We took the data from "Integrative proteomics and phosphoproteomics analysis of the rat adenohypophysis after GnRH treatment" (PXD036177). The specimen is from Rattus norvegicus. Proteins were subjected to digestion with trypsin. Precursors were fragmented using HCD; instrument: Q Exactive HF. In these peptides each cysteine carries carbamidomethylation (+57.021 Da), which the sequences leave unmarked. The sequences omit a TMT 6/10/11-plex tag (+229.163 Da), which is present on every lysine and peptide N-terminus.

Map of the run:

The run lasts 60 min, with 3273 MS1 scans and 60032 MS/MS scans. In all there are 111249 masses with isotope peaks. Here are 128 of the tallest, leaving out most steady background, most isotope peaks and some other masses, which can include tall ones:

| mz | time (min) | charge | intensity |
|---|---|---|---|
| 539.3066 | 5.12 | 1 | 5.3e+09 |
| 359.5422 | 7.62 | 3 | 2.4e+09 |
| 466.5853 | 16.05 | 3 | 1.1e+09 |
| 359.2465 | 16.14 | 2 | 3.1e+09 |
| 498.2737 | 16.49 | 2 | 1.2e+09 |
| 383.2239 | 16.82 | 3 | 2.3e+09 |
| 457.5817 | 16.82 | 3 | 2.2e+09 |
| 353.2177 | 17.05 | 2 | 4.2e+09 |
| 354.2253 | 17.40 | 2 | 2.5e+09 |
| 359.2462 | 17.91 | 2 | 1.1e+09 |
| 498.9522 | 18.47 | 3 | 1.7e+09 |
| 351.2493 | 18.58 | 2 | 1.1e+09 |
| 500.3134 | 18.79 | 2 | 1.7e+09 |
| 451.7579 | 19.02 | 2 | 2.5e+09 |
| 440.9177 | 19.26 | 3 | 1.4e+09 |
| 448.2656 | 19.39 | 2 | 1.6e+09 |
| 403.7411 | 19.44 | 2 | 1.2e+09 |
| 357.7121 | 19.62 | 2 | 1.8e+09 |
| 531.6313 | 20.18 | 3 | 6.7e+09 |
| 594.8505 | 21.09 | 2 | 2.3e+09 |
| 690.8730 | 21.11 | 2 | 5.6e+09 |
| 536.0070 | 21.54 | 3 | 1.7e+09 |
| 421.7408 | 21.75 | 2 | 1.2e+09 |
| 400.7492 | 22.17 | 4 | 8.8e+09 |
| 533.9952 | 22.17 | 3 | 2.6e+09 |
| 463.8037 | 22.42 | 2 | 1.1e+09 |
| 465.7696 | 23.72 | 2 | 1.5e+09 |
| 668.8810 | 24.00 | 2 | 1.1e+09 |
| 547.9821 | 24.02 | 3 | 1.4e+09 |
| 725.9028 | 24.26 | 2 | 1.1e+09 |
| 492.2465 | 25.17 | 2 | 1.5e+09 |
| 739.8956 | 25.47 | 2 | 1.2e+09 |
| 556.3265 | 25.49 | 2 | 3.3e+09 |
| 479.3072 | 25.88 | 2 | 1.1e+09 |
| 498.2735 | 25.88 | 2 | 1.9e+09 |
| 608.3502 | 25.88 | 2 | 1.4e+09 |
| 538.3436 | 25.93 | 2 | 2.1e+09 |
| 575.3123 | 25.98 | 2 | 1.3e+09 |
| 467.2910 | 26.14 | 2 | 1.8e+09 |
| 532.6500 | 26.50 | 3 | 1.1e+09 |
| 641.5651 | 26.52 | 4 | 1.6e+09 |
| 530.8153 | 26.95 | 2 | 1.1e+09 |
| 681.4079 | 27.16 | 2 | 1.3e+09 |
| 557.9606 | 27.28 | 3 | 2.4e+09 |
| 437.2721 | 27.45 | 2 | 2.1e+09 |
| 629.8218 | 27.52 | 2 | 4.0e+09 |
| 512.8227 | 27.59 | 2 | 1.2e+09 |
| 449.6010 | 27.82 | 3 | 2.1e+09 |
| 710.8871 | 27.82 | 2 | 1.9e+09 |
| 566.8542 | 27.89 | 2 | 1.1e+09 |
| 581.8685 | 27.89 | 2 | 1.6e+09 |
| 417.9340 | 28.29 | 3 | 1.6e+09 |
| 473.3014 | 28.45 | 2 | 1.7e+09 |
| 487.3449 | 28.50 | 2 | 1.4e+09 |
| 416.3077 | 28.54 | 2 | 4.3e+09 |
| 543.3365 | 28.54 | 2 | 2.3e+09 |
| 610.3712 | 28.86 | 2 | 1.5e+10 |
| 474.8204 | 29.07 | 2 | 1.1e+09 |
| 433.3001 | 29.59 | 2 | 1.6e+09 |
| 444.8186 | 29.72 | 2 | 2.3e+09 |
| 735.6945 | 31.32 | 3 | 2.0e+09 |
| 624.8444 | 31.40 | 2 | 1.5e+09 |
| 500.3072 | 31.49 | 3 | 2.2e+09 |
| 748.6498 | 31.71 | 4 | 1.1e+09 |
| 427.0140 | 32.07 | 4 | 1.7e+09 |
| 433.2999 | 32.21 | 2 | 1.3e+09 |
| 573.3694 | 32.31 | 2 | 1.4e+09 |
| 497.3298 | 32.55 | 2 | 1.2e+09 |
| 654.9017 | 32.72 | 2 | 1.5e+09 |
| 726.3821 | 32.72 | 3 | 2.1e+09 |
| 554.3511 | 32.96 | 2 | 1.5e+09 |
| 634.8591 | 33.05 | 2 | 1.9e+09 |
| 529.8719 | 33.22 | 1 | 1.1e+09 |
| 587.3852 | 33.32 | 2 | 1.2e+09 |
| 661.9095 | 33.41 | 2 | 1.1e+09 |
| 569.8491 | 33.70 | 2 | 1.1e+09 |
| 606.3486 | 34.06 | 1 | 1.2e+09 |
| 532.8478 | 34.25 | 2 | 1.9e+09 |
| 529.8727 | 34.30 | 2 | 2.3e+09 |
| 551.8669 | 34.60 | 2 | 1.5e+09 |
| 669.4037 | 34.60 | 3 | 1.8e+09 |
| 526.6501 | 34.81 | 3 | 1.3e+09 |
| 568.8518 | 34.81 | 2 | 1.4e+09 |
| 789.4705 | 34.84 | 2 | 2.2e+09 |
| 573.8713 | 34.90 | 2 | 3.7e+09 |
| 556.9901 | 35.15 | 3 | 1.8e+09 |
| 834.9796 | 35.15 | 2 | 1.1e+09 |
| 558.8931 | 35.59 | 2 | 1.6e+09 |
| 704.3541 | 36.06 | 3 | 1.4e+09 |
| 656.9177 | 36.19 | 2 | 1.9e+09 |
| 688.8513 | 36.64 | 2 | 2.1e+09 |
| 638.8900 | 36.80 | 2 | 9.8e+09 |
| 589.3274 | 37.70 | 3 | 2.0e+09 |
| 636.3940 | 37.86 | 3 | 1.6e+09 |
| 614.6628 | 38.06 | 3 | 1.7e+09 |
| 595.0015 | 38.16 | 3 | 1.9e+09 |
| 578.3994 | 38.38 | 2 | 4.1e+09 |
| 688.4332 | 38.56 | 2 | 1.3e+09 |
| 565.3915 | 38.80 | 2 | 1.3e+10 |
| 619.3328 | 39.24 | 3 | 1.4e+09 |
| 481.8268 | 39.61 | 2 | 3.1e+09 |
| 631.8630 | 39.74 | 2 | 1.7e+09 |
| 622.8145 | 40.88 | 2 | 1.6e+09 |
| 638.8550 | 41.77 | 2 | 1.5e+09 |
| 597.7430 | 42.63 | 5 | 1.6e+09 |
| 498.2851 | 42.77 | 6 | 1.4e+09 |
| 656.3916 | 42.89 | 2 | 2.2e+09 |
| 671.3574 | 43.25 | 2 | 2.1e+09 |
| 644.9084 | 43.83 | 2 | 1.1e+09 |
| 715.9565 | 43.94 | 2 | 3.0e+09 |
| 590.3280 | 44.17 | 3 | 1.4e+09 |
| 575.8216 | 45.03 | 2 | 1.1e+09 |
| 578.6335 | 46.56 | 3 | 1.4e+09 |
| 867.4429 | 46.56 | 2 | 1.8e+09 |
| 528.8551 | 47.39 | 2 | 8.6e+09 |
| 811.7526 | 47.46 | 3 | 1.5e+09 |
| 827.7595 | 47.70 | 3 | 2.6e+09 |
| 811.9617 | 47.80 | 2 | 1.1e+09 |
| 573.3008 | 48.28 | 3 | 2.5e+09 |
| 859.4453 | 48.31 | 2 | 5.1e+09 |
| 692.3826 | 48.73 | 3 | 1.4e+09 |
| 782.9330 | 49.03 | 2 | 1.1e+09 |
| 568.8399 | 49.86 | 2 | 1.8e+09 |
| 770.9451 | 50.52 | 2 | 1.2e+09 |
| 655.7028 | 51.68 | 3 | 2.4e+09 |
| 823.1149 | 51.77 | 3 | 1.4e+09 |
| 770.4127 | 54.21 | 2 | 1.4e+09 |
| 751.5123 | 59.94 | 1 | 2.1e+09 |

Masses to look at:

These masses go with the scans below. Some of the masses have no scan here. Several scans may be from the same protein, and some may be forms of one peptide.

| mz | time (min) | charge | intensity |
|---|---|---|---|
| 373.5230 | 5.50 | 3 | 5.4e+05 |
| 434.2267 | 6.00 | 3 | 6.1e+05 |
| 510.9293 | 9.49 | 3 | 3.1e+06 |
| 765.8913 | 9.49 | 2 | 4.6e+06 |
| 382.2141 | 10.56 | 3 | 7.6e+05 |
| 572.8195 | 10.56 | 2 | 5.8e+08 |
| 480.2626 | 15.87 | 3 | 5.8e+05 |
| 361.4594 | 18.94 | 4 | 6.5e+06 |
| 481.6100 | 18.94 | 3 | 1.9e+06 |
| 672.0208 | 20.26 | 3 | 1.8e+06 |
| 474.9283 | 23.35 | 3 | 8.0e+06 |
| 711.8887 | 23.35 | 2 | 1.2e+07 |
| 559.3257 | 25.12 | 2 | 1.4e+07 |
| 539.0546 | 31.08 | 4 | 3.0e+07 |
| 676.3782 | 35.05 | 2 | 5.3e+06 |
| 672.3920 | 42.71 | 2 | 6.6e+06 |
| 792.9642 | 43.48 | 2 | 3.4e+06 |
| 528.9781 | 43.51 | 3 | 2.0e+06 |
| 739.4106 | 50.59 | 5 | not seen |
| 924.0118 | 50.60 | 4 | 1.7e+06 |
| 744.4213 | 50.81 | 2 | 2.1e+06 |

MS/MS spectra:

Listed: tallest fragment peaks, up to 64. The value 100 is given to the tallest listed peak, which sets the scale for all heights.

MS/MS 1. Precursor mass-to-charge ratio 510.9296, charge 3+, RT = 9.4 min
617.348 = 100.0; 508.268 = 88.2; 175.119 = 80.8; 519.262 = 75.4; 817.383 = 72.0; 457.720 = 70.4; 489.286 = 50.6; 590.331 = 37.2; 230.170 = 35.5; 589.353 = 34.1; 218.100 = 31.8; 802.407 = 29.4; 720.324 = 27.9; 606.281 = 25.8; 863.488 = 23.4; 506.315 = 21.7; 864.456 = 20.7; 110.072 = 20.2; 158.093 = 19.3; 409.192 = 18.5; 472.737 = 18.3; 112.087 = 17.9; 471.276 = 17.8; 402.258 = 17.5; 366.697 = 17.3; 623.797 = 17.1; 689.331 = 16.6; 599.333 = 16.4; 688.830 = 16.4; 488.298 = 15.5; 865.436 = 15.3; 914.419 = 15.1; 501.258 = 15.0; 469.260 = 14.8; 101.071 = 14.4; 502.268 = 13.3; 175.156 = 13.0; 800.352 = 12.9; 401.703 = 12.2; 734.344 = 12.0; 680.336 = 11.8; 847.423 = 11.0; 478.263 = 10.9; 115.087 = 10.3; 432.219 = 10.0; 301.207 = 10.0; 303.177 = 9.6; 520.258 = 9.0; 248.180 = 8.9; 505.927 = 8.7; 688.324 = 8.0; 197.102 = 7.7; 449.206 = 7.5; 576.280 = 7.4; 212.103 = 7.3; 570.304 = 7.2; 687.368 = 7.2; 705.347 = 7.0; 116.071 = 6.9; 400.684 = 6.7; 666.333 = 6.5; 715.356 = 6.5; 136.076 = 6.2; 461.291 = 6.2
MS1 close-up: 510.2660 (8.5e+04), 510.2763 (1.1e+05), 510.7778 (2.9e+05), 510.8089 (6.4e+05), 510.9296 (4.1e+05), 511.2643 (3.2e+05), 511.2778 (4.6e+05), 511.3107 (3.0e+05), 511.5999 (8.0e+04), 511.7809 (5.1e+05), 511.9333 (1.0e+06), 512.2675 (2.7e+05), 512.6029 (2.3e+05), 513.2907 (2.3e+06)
Assigned peaks: y1 +R = 175.119 | y3 +AG = 303.177 | y4 +E = 432.219 | y5 +S = 519.262 | y6 +S = 606.281 | y7 +N = 720.324 | y8 +P = 817.383 | y8++ = 409.192 | y9 +P = 914.419 | y9++ = 457.720 | b1 +A = 301.207 | b2 +T = 402.258 | b3 +S = 489.286 | b4 +Q = 617.348 | y1-NH3 = 158.093 | y8-NH3 = 800.352 | y8-NH3++ = 400.684 | y9-NH3++ = 449.206 | b3-H2O = 471.276 | b4-H2O = 599.333 | a3 = 461.291 | a4 = 589.353 | int(PN) = 212.103 | Q immonium = 101.071 | R-NH3 immonium = 112.087 | tag ion = 230.170
Sequence: ATSQPPNSSEAGR (confidence 99%)
Source protein: Ena/VASP-like protein (Evl, O08719)

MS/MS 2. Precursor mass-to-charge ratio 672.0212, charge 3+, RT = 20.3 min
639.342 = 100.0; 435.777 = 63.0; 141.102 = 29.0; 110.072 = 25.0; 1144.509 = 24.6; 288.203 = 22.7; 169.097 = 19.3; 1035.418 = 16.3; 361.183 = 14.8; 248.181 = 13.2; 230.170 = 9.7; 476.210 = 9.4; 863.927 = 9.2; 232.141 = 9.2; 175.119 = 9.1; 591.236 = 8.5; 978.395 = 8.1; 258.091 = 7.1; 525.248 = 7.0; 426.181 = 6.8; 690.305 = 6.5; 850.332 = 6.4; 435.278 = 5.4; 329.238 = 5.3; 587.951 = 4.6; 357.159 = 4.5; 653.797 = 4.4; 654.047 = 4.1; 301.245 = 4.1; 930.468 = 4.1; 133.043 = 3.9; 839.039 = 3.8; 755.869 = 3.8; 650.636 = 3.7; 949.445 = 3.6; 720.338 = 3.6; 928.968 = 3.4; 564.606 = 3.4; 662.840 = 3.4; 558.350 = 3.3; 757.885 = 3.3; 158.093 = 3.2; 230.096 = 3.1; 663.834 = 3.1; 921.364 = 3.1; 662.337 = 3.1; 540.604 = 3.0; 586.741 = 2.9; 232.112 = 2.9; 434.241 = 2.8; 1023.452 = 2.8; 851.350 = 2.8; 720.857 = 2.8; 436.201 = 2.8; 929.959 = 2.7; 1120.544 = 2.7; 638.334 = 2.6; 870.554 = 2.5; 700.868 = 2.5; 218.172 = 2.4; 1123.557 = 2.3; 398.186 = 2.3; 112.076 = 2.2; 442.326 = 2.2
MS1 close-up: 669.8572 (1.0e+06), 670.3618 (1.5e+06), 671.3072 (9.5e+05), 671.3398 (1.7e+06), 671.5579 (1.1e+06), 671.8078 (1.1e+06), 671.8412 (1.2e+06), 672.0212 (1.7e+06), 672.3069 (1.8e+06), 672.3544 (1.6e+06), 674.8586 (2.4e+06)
Assigned peaks: y1 +R = 175.119 | y2 +L = 288.203 | y10 = 1144.509 | b4 = 870.554 | b4++ = 435.777 | b9++ = 700.868 | b10++ +N = 757.885 | b12++ +PD = 863.927 | y1-NH3 = 158.093 | C(cam) immonium = 133.043 | tag ion = 230.170
Sequence: AKPDPSGECNPDLR (confidence 55%)
Source protein: Histone-binding protein RBBP7 (Rbbp7, Q71UF4), if the peptide is right

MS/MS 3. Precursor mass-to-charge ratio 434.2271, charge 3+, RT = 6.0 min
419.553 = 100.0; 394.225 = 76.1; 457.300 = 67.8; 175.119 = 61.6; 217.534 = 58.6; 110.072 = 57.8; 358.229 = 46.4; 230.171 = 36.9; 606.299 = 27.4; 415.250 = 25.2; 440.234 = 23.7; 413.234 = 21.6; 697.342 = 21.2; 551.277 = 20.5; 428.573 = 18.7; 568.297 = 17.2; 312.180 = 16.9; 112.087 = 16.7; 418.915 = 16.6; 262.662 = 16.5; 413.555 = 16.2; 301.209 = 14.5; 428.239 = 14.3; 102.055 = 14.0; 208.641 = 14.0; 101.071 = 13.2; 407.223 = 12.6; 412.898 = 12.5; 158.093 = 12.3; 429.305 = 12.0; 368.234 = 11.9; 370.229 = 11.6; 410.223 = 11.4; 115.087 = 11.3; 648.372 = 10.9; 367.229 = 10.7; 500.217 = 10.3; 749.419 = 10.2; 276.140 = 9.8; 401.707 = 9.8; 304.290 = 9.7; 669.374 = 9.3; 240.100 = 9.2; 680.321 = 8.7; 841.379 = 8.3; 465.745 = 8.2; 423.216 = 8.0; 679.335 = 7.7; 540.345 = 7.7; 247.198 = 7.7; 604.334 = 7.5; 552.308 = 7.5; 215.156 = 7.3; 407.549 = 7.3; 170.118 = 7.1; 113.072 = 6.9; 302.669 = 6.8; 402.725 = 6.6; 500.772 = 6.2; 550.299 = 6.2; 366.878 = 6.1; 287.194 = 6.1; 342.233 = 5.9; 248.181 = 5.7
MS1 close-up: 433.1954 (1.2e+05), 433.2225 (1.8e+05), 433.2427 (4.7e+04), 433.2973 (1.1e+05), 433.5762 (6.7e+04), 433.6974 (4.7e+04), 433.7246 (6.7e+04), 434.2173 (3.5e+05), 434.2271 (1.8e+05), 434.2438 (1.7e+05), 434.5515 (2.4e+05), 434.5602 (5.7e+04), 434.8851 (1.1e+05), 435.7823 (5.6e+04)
Assigned peaks: y1 +R = 175.119 | y2 +H = 312.180 | y3 +Q = 440.234 | y4 +Q = 568.297 | y5 +E = 697.342 | b1 +Q = 358.229 | b2 +V = 457.300 | b3 +M(+15.99) = 604.334 | y1-NH3 = 158.093 | y3-NH3 = 423.216 | y4-NH3 = 551.277 | y4-NH3++ = 276.140 | y5-H2O = 679.335 | y5-NH3 = 680.321 | a2 = 429.305 | prec-CH4SO+++ = 412.898 | Q immonium = 101.071 | E immonium = 102.055 | H immonium = 110.072 | R-NH3 immonium = 112.087 | tag ion = 230.171
Sequence: QVM(+15.99)EQQHR (confidence 99%)
Source protein: Ena/VASP-like protein (Evl, O08719)

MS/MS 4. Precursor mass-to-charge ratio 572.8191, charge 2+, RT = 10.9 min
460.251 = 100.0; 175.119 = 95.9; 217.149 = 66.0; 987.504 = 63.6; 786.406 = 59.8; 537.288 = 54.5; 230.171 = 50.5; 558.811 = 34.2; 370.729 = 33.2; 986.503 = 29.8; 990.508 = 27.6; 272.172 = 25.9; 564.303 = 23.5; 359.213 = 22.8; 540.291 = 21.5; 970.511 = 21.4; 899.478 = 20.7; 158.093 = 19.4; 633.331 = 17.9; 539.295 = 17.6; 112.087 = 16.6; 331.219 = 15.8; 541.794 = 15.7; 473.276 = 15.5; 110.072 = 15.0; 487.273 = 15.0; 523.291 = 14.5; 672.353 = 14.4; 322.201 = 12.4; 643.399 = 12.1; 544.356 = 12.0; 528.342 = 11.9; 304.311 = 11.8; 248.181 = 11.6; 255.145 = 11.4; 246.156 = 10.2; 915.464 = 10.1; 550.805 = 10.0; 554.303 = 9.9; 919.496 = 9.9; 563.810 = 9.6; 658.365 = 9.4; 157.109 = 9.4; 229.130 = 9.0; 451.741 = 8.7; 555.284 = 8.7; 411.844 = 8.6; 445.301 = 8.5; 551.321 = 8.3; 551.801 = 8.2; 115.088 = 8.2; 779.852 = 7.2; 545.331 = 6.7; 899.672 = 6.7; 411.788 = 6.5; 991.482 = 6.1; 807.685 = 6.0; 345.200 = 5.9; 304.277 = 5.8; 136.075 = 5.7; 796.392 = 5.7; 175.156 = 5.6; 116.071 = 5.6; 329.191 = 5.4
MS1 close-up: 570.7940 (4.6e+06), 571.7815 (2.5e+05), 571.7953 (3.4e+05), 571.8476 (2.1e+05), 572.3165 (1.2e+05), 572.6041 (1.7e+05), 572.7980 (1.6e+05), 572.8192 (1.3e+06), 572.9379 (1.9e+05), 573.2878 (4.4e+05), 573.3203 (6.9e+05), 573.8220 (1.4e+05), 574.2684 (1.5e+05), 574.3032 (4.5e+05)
Assigned peaks: y1 +R = 175.119 | y2 +A = 246.156 | y6 = 658.365 | b1 +E = 359.213 | b2 +Q = 487.273 | b4 +GQ = 672.353 | b6 +NL = 899.478 | b7 +A = 970.511 | y1-H2O = 157.109 | y1-NH3 = 158.093 | y2-NH3 = 229.130 | a1 = 331.219 | prec-H2O++ = 563.810 | prec-NH3++ = 564.303 | R-NH3 immonium = 112.087 | tag ion = 230.171
Sequence: EQGQNLAR (confidence 99%)
Source protein: Ras-related protein Rap-1b (Rap1b, Q62636) (or a close relative)

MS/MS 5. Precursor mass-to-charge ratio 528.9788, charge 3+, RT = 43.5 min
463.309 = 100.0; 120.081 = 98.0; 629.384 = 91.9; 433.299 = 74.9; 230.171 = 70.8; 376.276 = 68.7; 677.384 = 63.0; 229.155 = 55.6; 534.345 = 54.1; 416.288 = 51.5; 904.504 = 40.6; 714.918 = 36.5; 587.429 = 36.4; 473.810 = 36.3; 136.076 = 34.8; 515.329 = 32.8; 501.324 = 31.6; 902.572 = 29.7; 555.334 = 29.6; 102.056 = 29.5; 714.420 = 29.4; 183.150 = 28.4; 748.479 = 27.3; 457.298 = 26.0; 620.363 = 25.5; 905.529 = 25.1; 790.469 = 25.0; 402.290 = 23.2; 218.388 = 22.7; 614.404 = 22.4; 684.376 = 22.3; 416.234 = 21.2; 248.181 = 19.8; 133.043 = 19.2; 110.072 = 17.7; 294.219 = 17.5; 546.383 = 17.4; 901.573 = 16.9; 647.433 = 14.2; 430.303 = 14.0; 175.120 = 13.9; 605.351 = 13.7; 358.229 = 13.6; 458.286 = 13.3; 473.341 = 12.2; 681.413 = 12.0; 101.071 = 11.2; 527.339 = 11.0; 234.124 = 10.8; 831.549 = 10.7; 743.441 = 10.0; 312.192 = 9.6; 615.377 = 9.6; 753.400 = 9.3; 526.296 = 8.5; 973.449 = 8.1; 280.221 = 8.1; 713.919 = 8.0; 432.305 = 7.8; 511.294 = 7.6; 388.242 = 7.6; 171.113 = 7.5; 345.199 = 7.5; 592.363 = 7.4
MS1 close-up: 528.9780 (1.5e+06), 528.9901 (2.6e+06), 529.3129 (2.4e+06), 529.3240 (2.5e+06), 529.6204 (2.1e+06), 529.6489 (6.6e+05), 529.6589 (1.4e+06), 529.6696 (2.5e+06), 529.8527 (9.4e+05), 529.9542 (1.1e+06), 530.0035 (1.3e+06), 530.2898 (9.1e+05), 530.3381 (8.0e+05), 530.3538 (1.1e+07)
Assigned peaks: y1 +K = 376.276 | y2 +S = 463.309 | y3 +A = 534.345 | y4 +F = 681.413 | b1 +Q = 358.229 | b2 +V = 457.298 | b3 +Y = 620.363 | b4 +G = 677.384 | b5 +L = 790.469 | b6 +N = 904.504 | y9-H2O++ = 605.351 | a3 = 592.363 | Q immonium = 101.071 | F immonium = 120.081 | Y immonium = 136.076 | tag ion = 230.171
Sequence: QVYGLNFASK (confidence 99%)
Source protein: Ena/VASP-like protein (Evl, O08719)

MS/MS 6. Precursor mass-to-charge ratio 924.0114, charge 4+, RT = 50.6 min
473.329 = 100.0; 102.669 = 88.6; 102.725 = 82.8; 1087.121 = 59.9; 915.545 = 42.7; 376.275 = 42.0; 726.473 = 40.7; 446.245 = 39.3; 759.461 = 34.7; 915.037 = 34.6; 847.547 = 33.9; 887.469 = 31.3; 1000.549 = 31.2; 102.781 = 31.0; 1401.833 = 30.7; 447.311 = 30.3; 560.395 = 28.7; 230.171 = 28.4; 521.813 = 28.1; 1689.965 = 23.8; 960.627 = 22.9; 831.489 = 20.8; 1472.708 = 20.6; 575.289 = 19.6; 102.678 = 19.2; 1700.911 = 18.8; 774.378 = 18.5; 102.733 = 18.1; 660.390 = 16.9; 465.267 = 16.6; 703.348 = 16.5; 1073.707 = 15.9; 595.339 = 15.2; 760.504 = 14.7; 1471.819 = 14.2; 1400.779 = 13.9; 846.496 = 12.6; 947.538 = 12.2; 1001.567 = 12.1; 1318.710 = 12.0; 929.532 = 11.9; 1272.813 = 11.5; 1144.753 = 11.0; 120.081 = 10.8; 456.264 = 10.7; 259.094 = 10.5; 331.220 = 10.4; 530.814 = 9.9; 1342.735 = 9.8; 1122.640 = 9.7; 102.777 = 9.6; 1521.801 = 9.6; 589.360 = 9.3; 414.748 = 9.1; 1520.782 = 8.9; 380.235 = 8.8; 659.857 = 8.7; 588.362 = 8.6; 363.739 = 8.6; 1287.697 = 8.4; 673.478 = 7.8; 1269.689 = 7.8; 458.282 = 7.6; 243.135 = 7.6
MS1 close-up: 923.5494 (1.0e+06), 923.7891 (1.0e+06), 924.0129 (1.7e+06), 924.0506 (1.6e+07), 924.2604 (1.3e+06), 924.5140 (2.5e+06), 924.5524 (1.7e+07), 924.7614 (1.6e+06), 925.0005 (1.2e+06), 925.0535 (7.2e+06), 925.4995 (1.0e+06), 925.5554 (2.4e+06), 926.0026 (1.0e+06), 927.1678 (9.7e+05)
Assigned peaks: y1 +K = 376.275 | y2 +P = 473.329 | y3 +D = 588.362 | y11 = 1342.735 | y17++ = 1087.121 | y18++ +A = 1122.640 | b3 +YPV = 589.360 | b4 +A = 660.390 | b5 +V = 759.461 | b6 +S = 846.496 | b7 +T = 947.538 | b10 +LEE = 1318.710 | b12 +MA = 1520.782 | y13-H2O++ = 915.037 | y15-NH3++ = 1001.567 | b7-H2O = 929.532 | int(PGTAFK) = 831.489 | F immonium = 120.081 | tag ion = 230.171 | y13-H2O++ M+1 = 915.545
Sequence: YPVAVSTLEEMAPGTAFKPVIGDSSVDPK (confidence 90%)
Source protein: 2-oxoadipate dehydrogenase complex component E1 (Dhtkd1, Q4KLP0)

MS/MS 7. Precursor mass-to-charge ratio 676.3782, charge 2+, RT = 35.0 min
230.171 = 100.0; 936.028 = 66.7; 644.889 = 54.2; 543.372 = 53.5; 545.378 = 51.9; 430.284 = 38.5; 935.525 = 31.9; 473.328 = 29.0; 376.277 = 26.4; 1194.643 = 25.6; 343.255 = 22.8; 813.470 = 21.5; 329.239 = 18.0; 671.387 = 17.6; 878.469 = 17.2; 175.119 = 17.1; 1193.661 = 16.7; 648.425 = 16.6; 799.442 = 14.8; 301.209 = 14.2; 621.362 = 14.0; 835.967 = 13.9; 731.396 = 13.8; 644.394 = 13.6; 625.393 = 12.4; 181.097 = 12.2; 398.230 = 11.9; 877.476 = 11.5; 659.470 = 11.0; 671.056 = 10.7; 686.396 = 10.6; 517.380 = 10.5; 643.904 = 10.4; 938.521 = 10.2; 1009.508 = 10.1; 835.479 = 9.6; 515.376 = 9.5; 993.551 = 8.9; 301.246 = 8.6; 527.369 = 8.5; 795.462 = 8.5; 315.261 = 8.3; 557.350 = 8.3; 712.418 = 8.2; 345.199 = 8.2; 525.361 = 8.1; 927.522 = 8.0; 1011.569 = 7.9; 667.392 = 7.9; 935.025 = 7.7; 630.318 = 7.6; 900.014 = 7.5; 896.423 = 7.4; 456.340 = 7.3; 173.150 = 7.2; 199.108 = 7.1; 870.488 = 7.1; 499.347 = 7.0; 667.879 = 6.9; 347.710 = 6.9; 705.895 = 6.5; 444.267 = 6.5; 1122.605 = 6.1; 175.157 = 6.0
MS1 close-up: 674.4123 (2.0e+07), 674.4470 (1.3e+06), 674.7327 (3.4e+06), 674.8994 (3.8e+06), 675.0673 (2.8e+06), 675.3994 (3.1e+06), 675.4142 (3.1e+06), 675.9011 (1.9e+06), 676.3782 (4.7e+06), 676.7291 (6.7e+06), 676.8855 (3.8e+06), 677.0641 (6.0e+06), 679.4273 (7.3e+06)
Assigned peaks: y1 +K = 376.277 | y3 +NM = 621.362 | y5 +CD = 896.423 | y6 +L = 1009.508 | b1 +L = 343.255 | b2 +L = 456.340 | b4 +CD = 731.396 | a1 = 315.261 | tag ion = 230.171
Sequence: LLCDNMK (confidence 90%)
Source protein: Small G protein signaling modulator 1 (Sgsm1, A0A8I6A6E1)

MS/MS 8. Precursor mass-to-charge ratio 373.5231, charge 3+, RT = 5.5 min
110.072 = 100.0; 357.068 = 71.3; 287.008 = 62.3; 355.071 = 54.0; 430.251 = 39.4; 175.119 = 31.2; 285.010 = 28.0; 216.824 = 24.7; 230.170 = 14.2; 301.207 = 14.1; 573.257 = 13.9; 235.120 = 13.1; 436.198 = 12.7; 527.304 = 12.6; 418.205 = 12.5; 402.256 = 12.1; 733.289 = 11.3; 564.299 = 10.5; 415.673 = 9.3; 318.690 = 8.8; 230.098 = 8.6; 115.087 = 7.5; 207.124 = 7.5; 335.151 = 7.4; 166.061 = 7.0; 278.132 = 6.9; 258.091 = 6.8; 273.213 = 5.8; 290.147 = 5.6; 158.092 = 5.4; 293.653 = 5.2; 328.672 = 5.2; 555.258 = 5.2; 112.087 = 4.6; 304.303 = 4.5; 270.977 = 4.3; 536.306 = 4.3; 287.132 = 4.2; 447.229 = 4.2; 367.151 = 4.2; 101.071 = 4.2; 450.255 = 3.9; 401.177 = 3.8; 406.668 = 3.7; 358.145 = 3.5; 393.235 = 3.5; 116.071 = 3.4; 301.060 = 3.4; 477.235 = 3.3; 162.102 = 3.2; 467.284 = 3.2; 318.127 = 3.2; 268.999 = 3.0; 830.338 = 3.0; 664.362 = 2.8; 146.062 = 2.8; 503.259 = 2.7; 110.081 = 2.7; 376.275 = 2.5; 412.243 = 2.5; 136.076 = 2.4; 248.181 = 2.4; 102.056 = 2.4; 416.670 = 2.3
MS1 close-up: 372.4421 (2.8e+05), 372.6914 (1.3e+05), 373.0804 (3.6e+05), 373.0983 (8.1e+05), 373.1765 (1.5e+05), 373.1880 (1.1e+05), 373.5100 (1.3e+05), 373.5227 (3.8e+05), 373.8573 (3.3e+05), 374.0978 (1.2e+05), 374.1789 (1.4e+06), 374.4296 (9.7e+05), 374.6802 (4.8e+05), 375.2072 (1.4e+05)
Assigned peaks: y1 +R = 175.119 | y2 +D = 290.147 | y3 +Q = 418.205 | y4 +H = 555.258 | y4++ = 278.132 | y5++ +N = 335.151 | b1 +Y = 393.235 | b2 +G = 450.255 | b3 +N = 564.299 | y1-NH3 = 158.092 | y3-NH3 = 401.177 | a3 = 536.306 | Q immonium = 101.071 | H immonium = 110.072 | R-NH3 immonium = 112.087 | Y immonium = 136.076 | tag ion = 230.170
Sequence: YGNHQDR (confidence 99%)
Source protein: Mannan-binding lectin serine protease 2 (Masp2, Q9JJS8)
Probable second peptide in the scan: AEPHPCHTCR, 4+, precursor 374.18. Ions: b2 = 430.251 | y3 = 436.198 | b3 = 527.304 | y4 = 573.257 | b4 = 664.362 | y5 = 733.289 | y6 = 830.338

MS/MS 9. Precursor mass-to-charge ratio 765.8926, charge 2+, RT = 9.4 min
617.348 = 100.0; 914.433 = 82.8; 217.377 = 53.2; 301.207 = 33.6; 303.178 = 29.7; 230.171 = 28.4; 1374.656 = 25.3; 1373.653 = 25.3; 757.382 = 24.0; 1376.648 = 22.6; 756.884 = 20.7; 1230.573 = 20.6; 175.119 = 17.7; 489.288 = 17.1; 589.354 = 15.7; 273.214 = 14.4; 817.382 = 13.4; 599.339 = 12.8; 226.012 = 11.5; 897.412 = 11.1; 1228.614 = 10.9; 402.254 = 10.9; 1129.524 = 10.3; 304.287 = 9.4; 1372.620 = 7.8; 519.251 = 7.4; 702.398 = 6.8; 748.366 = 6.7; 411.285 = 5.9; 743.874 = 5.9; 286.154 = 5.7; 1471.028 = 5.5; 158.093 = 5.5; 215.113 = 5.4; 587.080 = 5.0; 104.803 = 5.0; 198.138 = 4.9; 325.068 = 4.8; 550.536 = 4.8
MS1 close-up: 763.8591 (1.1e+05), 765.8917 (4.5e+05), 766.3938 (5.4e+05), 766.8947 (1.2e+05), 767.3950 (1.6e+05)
Same neutral mass as scan 1, in a different charge state and at about the same time. Shared peaks include that scan's b2, b3, b4, y1, y3, y5, y8 and y9.
Assigned peaks: y1 +R = 175.119 | y3 +AG = 303.178 | y5 +SE = 519.251 | y8 +PNS = 817.382 | y9 +P = 914.433 | y11 +SQ = 1129.524 | y12 +T = 1230.573 | b1 +A = 301.207 | b2 +T = 402.254 | b3 +S = 489.288 | b4 +Q = 617.348 | b10 = 1228.614 | y1-NH3 = 158.093 | y2-NH3 = 215.113 | y3-NH3 = 286.154 | y9-NH3 = 897.412 | b4-H2O = 599.339 | a1 = 273.214 | a4 = 589.354 | prec-H2O++ = 756.884 | prec-NH3++ = 757.382 | tag ion = 230.171
Sequence: ATSQPPNSSEAGR (confidence 99%)
Source protein: Ena/VASP-like protein (Evl, O08719)

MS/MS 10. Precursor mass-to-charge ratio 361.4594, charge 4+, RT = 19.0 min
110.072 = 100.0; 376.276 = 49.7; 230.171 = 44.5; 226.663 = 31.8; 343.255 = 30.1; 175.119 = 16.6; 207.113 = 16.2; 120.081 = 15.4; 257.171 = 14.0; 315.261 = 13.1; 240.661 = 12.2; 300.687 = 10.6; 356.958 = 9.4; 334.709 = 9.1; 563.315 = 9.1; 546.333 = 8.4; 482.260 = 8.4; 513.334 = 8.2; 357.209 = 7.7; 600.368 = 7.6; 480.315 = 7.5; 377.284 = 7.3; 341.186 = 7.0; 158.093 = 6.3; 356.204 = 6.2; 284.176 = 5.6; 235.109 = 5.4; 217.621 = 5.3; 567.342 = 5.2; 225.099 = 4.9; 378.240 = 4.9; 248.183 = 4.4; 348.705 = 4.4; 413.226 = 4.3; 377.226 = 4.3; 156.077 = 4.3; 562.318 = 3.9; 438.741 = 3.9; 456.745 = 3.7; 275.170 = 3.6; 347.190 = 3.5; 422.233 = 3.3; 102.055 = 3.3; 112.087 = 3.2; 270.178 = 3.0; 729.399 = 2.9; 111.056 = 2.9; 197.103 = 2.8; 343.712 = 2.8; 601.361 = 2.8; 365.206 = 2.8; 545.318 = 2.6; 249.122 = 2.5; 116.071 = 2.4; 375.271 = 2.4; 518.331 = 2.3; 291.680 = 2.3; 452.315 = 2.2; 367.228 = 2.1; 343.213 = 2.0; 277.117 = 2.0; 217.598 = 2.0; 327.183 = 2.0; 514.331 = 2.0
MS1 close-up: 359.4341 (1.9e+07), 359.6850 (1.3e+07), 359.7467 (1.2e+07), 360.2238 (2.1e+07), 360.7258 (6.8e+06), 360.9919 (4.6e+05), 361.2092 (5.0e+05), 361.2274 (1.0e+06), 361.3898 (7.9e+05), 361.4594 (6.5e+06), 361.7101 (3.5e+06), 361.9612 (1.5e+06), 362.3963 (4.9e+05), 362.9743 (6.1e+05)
Assigned peaks: y1 +K = 376.276 | y2 +H = 513.334 | y2++ = 257.171 | y3 +S = 600.368 | y3++ = 300.687 | y4++ +E = 365.206 | y5++ +F = 438.741 | y6++ +S = 482.260 | b1 +L = 343.255 | b2 +H = 480.315 | b2++ = 240.661 | b3 +S = 567.342 | b3++ = 284.176 | b5++ +FE = 422.233 | y3-H2O++ = 291.680 | y4-H2O++ = 356.204 | b3-H2O++ = 275.170 | b4-H2O++ = 348.705 | b5-H2O++ = 413.226 | b6-H2O++ = 456.745 | a1 = 315.261 | a2 = 452.315 | prec-H2O++++ = 356.958 | int(HS-CO) = 197.103 | int(SF-CO) = 207.113 | int(HS) = 225.099 | int(SF) = 235.109 | int(FE-CO) = 249.122 | int(FE) = 277.117 | E immonium = 102.055 | H immonium = 110.072 | F immonium = 120.081 | tag ion = 230.171 | prec-H2O++++ M+1 = 357.209
Sequence: LHSFESHK (confidence 99%)
Source protein: a variant or close relative of Histone-binding protein RBBP7 (Rbbp7, Q71UF4)

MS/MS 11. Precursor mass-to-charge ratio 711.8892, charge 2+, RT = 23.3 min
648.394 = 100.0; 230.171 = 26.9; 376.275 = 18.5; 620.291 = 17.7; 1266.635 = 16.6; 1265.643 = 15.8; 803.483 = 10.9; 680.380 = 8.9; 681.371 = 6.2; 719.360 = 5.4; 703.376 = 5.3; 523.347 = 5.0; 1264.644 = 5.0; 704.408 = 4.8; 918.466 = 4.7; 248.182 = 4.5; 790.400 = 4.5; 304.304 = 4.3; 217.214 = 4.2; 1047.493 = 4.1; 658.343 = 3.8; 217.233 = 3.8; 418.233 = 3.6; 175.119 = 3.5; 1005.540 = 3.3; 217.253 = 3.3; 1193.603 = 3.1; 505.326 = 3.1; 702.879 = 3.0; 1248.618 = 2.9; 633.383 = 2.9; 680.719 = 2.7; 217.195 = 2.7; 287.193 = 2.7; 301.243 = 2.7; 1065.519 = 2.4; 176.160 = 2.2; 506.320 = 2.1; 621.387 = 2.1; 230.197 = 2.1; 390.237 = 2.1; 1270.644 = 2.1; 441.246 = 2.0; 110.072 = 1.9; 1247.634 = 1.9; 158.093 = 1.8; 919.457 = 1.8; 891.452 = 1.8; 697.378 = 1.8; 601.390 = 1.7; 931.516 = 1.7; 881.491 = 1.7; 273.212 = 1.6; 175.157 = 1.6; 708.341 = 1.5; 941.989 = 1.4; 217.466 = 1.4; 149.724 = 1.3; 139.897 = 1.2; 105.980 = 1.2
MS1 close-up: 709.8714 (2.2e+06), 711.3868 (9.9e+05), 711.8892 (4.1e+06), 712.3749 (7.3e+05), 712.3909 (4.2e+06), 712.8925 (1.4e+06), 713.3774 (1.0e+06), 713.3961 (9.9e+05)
Assigned peaks: y1 +K = 376.275 | y2 +E = 505.326 | y3 +Q = 633.383 | y4 +A = 704.408 | y5 +V = 803.483 | y7 +SD = 1005.540 | b1 +G = 287.193 | b2 +M = 418.233 | b4 +SD = 620.291 | b5 +V = 719.360 | b6 +A = 790.400 | b7 +Q = 918.466 | b8 +E = 1047.493 | a2 = 390.237 | prec-H2O++ = 702.879 | prec-NH3++ = 703.376 | tag ion = 230.171
Sequence: GMSDVAQEK (confidence 99%)
Source protein: Protein flightless-1 homolog (Flii, Q5RKI5)

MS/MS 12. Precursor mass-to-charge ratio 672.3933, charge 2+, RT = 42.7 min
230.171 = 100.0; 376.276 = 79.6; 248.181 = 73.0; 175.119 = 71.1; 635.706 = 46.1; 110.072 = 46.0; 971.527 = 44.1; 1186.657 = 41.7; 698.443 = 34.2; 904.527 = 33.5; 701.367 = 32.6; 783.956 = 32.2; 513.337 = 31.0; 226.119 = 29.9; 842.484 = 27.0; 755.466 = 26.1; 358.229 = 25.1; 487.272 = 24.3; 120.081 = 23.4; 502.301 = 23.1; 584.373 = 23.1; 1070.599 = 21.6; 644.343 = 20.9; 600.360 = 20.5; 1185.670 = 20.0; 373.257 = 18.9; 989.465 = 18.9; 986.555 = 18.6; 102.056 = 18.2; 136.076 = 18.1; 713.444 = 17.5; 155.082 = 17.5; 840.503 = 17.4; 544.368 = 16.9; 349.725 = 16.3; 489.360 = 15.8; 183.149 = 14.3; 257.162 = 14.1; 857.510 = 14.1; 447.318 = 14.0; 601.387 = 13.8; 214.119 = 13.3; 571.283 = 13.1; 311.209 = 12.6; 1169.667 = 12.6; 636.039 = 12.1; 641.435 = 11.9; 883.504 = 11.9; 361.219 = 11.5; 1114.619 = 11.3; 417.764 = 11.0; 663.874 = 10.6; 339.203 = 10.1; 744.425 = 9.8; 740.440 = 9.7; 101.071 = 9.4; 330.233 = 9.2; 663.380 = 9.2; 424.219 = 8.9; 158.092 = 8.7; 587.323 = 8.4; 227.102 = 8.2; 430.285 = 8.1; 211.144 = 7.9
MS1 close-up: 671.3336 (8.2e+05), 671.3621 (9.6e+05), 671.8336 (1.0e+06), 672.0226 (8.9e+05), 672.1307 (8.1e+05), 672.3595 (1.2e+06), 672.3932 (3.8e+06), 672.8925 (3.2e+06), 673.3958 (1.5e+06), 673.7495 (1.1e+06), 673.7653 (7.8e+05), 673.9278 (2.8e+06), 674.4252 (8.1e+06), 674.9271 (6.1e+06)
Assigned peaks: y1 +R = 175.119 | y3 +VV = 373.257 | y4 +E = 502.301 | y6 +LE = 744.425 | y7 +I = 857.510 | y8 +E = 986.555 | b1 +Q = 358.229 | b2 +E = 487.272 | b3 +I = 600.360 | b4 +L = 713.444 | b5 +E = 842.484 | b6 +E = 971.527 | b7 +V = 1070.599 | b8 +V = 1169.667 | y1-NH3 = 158.092 | y2-NH3 = 257.162 | a1 = 330.233 | prec-H2O++ = 663.380 | prec-NH3++ = 663.874 | Q immonium = 101.071 | E immonium = 102.056 | tag ion = 230.171
Sequence: QEILEEVVR (confidence 99%)
Source protein: Ena/VASP-like protein (Evl, O08719)

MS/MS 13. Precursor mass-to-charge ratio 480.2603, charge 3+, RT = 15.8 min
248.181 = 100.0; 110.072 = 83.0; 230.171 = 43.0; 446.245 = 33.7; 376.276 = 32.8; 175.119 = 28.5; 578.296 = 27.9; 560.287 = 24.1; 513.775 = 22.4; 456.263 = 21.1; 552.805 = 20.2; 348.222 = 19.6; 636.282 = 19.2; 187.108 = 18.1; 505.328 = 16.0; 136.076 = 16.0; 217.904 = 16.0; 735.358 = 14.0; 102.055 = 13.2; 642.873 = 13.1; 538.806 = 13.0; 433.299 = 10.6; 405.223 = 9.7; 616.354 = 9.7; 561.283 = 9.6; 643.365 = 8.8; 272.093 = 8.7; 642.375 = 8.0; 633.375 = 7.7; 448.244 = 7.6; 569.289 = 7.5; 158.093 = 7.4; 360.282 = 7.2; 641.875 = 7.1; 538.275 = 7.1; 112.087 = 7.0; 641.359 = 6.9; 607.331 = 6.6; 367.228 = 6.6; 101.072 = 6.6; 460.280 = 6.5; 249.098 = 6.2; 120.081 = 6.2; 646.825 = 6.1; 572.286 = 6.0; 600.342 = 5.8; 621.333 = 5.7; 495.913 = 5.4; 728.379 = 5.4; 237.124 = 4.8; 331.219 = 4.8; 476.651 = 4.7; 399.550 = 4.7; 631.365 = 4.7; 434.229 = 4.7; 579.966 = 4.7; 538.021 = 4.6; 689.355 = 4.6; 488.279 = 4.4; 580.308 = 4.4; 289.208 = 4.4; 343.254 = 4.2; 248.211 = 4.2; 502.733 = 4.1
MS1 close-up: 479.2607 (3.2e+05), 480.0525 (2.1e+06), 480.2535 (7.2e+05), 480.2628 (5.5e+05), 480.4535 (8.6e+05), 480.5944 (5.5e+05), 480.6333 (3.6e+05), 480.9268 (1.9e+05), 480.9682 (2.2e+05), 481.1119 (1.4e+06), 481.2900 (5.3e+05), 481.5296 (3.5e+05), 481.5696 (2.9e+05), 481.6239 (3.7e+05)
Against scan 11, this peptide measures about 16.00 Da heavier. Shared peaks include scan 11's y1, y2 and y3. Shifted by that mass: that scan's b2 to 434.229, b4 to 636.282, b5 to 735.358.
Assigned peaks: y1 +K = 376.276 | y2 +E = 505.328 | y3 +Q = 633.375 | b2 +GM(+15.99) = 434.229 | b4 +SD = 636.282 | b5 +V = 735.358 | y3-NH3 = 616.354 | b4-CH4SO = 572.286 | Q immonium = 101.072 | E immonium = 102.055 | tag ion = 230.171
Sequence: GM(+15.99)SDVAQEK (confidence 90%)
Source protein: Protein flightless-1 homolog (Flii, Q5RKI5)

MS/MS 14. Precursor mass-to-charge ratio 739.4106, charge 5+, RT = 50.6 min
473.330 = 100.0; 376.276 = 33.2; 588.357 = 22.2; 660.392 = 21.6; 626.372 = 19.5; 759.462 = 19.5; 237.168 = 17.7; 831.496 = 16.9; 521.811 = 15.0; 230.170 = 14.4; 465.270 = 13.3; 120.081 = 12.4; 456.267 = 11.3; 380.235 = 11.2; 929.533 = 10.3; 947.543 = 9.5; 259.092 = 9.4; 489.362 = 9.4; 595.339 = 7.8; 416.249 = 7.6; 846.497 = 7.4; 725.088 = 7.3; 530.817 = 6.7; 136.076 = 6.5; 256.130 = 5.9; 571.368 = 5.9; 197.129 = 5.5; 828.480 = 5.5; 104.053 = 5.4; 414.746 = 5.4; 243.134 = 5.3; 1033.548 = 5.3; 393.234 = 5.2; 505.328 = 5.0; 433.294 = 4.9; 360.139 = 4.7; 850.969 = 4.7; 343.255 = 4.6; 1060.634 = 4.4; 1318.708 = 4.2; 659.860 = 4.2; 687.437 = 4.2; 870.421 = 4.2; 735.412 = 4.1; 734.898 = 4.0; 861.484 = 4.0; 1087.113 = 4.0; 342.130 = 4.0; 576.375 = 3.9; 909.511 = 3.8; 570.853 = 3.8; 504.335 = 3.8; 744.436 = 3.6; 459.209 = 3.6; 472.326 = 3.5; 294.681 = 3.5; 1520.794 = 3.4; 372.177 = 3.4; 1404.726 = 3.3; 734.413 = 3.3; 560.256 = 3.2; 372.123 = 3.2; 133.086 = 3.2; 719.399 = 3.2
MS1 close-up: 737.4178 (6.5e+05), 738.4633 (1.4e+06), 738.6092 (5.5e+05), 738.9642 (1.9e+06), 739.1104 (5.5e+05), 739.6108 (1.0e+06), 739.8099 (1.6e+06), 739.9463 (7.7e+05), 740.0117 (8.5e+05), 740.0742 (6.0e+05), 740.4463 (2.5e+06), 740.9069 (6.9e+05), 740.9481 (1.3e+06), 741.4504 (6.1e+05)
Same neutral mass as scan 6, at another charge and at about the same time. Recurring here: scan 6's b6, b7, b10, b12, y1, y2, y3 and y17++.
Assigned peaks: y1 +K = 376.276 | y2 +P = 473.330 | y2++ = 237.168 | y3 +D = 588.357 | y3++ = 294.681 | y6 +SSV = 861.484 | y8 +GD = 1033.548 | y17++ = 1087.113 | y17+++ = 725.088 | b1 +Y = 393.234 | b4 +PVA = 660.392 | b5 +V = 759.462 | b6 +S = 846.497 | b7 +T = 947.543 | b8 +L = 1060.634 | b10 +EE = 1318.708 | b12 +MA = 1520.794 | b6-H2O = 828.480 | b7-H2O = 929.533 | int(PV) = 197.129 | int(LE) = 243.134 | int(PGT) = 256.130 | int(EE) = 259.092 | int(LEE) = 372.177 | int(AFK) = 576.375 | int(PGTAFK) = 831.496 | M immonium = 104.053 | F immonium = 120.081 | Y immonium = 136.076 | tag ion = 230.170
Sequence: YPVAVSTLEEMAPGTAFKPVIGDSSVDPK (confidence 99%)
Source protein: 2-oxoadipate dehydrogenase complex component E1 (Dhtkd1, Q4KLP0)

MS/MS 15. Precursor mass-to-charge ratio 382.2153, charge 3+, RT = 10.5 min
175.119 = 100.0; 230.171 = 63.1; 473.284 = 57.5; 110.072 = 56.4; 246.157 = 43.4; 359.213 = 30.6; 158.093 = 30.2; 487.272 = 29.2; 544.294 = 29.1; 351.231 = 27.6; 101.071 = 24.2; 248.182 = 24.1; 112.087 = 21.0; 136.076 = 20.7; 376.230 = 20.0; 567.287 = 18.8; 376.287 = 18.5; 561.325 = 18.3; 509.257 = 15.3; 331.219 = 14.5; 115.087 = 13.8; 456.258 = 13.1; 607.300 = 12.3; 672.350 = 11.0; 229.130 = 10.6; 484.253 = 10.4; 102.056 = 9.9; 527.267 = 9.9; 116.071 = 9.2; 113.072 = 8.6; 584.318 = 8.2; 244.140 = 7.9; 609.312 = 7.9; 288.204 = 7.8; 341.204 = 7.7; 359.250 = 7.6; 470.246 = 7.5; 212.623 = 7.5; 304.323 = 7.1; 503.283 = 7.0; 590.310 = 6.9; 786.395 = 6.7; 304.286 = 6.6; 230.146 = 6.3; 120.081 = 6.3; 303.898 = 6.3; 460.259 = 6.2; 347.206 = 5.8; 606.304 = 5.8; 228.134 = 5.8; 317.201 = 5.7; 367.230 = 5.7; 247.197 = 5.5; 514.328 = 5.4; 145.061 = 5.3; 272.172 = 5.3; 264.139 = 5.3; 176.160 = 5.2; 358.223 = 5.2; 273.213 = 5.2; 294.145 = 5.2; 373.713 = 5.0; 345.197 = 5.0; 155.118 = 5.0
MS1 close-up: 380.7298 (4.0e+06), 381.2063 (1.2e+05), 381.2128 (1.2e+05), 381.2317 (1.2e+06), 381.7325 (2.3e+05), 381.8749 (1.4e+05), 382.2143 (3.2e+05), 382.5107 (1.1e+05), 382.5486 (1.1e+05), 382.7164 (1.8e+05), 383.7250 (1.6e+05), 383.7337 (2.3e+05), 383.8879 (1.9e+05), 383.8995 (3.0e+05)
Same neutral mass as scan 4, in a different charge state and at about the same time. Shared peaks include that scan's b1, b2, b4, y1 and y2.
Assigned peaks: y1 +R = 175.119 | y2 +A = 246.157 | y4 +NL = 473.284 | b1 +E = 359.213 | b2 +Q = 487.272 | b3 +G = 544.294 | b4 +Q = 672.350 | b5 +N = 786.395 | y1-NH3 = 158.093 | y2-NH3 = 229.130 | y4-NH3 = 456.258 | y5-NH3 = 584.318 | b2-NH3 = 470.246 | b3-NH3 = 527.267 | a1 = 331.219 | int(NL) = 228.134 | Q immonium = 101.071 | E immonium = 102.056 | R-NH3 immonium = 112.087 | tag ion = 230.171
Sequence: EQGQNLAR (confidence 99%)
Source protein: Ras-related protein Rap-1b (Rap1b, Q62636) (or a close relative)

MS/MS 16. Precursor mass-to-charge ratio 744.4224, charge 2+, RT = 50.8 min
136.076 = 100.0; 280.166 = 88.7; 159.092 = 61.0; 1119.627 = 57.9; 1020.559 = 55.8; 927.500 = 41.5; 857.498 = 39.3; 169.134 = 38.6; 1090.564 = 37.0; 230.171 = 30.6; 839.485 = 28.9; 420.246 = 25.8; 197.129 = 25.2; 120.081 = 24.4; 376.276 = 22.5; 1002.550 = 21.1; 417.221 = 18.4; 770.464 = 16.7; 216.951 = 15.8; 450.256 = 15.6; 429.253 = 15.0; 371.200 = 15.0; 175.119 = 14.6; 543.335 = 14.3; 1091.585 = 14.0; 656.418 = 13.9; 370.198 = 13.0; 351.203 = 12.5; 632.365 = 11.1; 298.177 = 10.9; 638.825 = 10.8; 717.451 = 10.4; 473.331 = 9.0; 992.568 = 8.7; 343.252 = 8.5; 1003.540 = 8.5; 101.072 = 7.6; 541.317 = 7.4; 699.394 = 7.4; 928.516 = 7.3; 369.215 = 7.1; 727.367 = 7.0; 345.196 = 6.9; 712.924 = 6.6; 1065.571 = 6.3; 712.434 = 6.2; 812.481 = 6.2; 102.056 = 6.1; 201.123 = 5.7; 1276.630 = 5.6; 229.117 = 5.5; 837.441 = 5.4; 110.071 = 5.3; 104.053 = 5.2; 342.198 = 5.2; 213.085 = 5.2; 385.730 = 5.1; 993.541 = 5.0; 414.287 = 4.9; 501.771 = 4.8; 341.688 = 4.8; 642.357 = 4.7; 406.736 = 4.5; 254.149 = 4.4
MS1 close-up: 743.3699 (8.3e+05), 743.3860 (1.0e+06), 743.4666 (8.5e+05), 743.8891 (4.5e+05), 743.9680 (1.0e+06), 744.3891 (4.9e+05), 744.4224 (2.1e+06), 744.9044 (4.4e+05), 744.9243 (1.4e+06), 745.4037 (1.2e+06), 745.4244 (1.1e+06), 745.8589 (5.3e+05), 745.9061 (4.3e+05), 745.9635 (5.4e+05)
Assigned peaks: nothing assigned
Sequence: not identified

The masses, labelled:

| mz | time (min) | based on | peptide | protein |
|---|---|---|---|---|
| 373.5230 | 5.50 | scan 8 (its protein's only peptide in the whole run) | YGNHQDR | Masp2 (rests on one peptide) |
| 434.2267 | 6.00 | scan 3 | QVM(+15.99)EQQHR | Evl |
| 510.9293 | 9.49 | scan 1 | ATSQPPNSSEAGR | Evl |
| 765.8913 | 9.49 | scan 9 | ATSQPPNSSEAGR | Evl |
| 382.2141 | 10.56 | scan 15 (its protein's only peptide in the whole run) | EQGQNLAR | Rap1b (or a close relative) (rests on one peptide) |
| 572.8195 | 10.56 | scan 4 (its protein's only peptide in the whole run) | EQGQNLAR | Rap1b (or a close relative) (rests on one peptide) |
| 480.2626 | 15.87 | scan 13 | GM(+15.99)SDVAQEK | Flii |
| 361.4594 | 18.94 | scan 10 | LHSFESHK | a variant or close relative of Rbbp7 |
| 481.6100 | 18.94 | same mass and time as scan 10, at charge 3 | LHSFESHK | a variant or close relative of Rbbp7 |
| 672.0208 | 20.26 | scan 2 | AKPDPSGECNPDLR (uncertain) | Rbbp7, if the peptide is right |
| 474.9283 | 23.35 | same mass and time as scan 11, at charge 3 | GMSDVAQEK | Flii |
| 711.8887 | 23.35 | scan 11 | GMSDVAQEK | Flii |
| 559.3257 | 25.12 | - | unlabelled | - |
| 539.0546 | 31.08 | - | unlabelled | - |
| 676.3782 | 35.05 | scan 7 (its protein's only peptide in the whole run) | LLCDNMK | Sgsm1 (rests on one peptide) |
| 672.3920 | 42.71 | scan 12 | QEILEEVVR | Evl |
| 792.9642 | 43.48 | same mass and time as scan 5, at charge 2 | QVYGLNFASK | Evl |
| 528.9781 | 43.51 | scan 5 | QVYGLNFASK | Evl |
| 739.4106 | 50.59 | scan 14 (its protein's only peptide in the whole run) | YPVAVSTLEEMAPGTAFKPVIGDSSVDPK | Dhtkd1 (rests on one peptide) |
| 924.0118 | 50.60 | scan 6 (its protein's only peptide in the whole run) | YPVAVSTLEEMAPGTAFKPVIGDSSVDPK | Dhtkd1 (rests on one peptide) |
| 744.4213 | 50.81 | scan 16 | unlabelled | - |

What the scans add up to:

- Scans 1, 3, 5, 9 and 12: 4 peptides of Ena/VASP-like protein (Evl, O08719). These scans cover residues 92-101, 146-153, 315-327 and 389-397 of its 420 residues.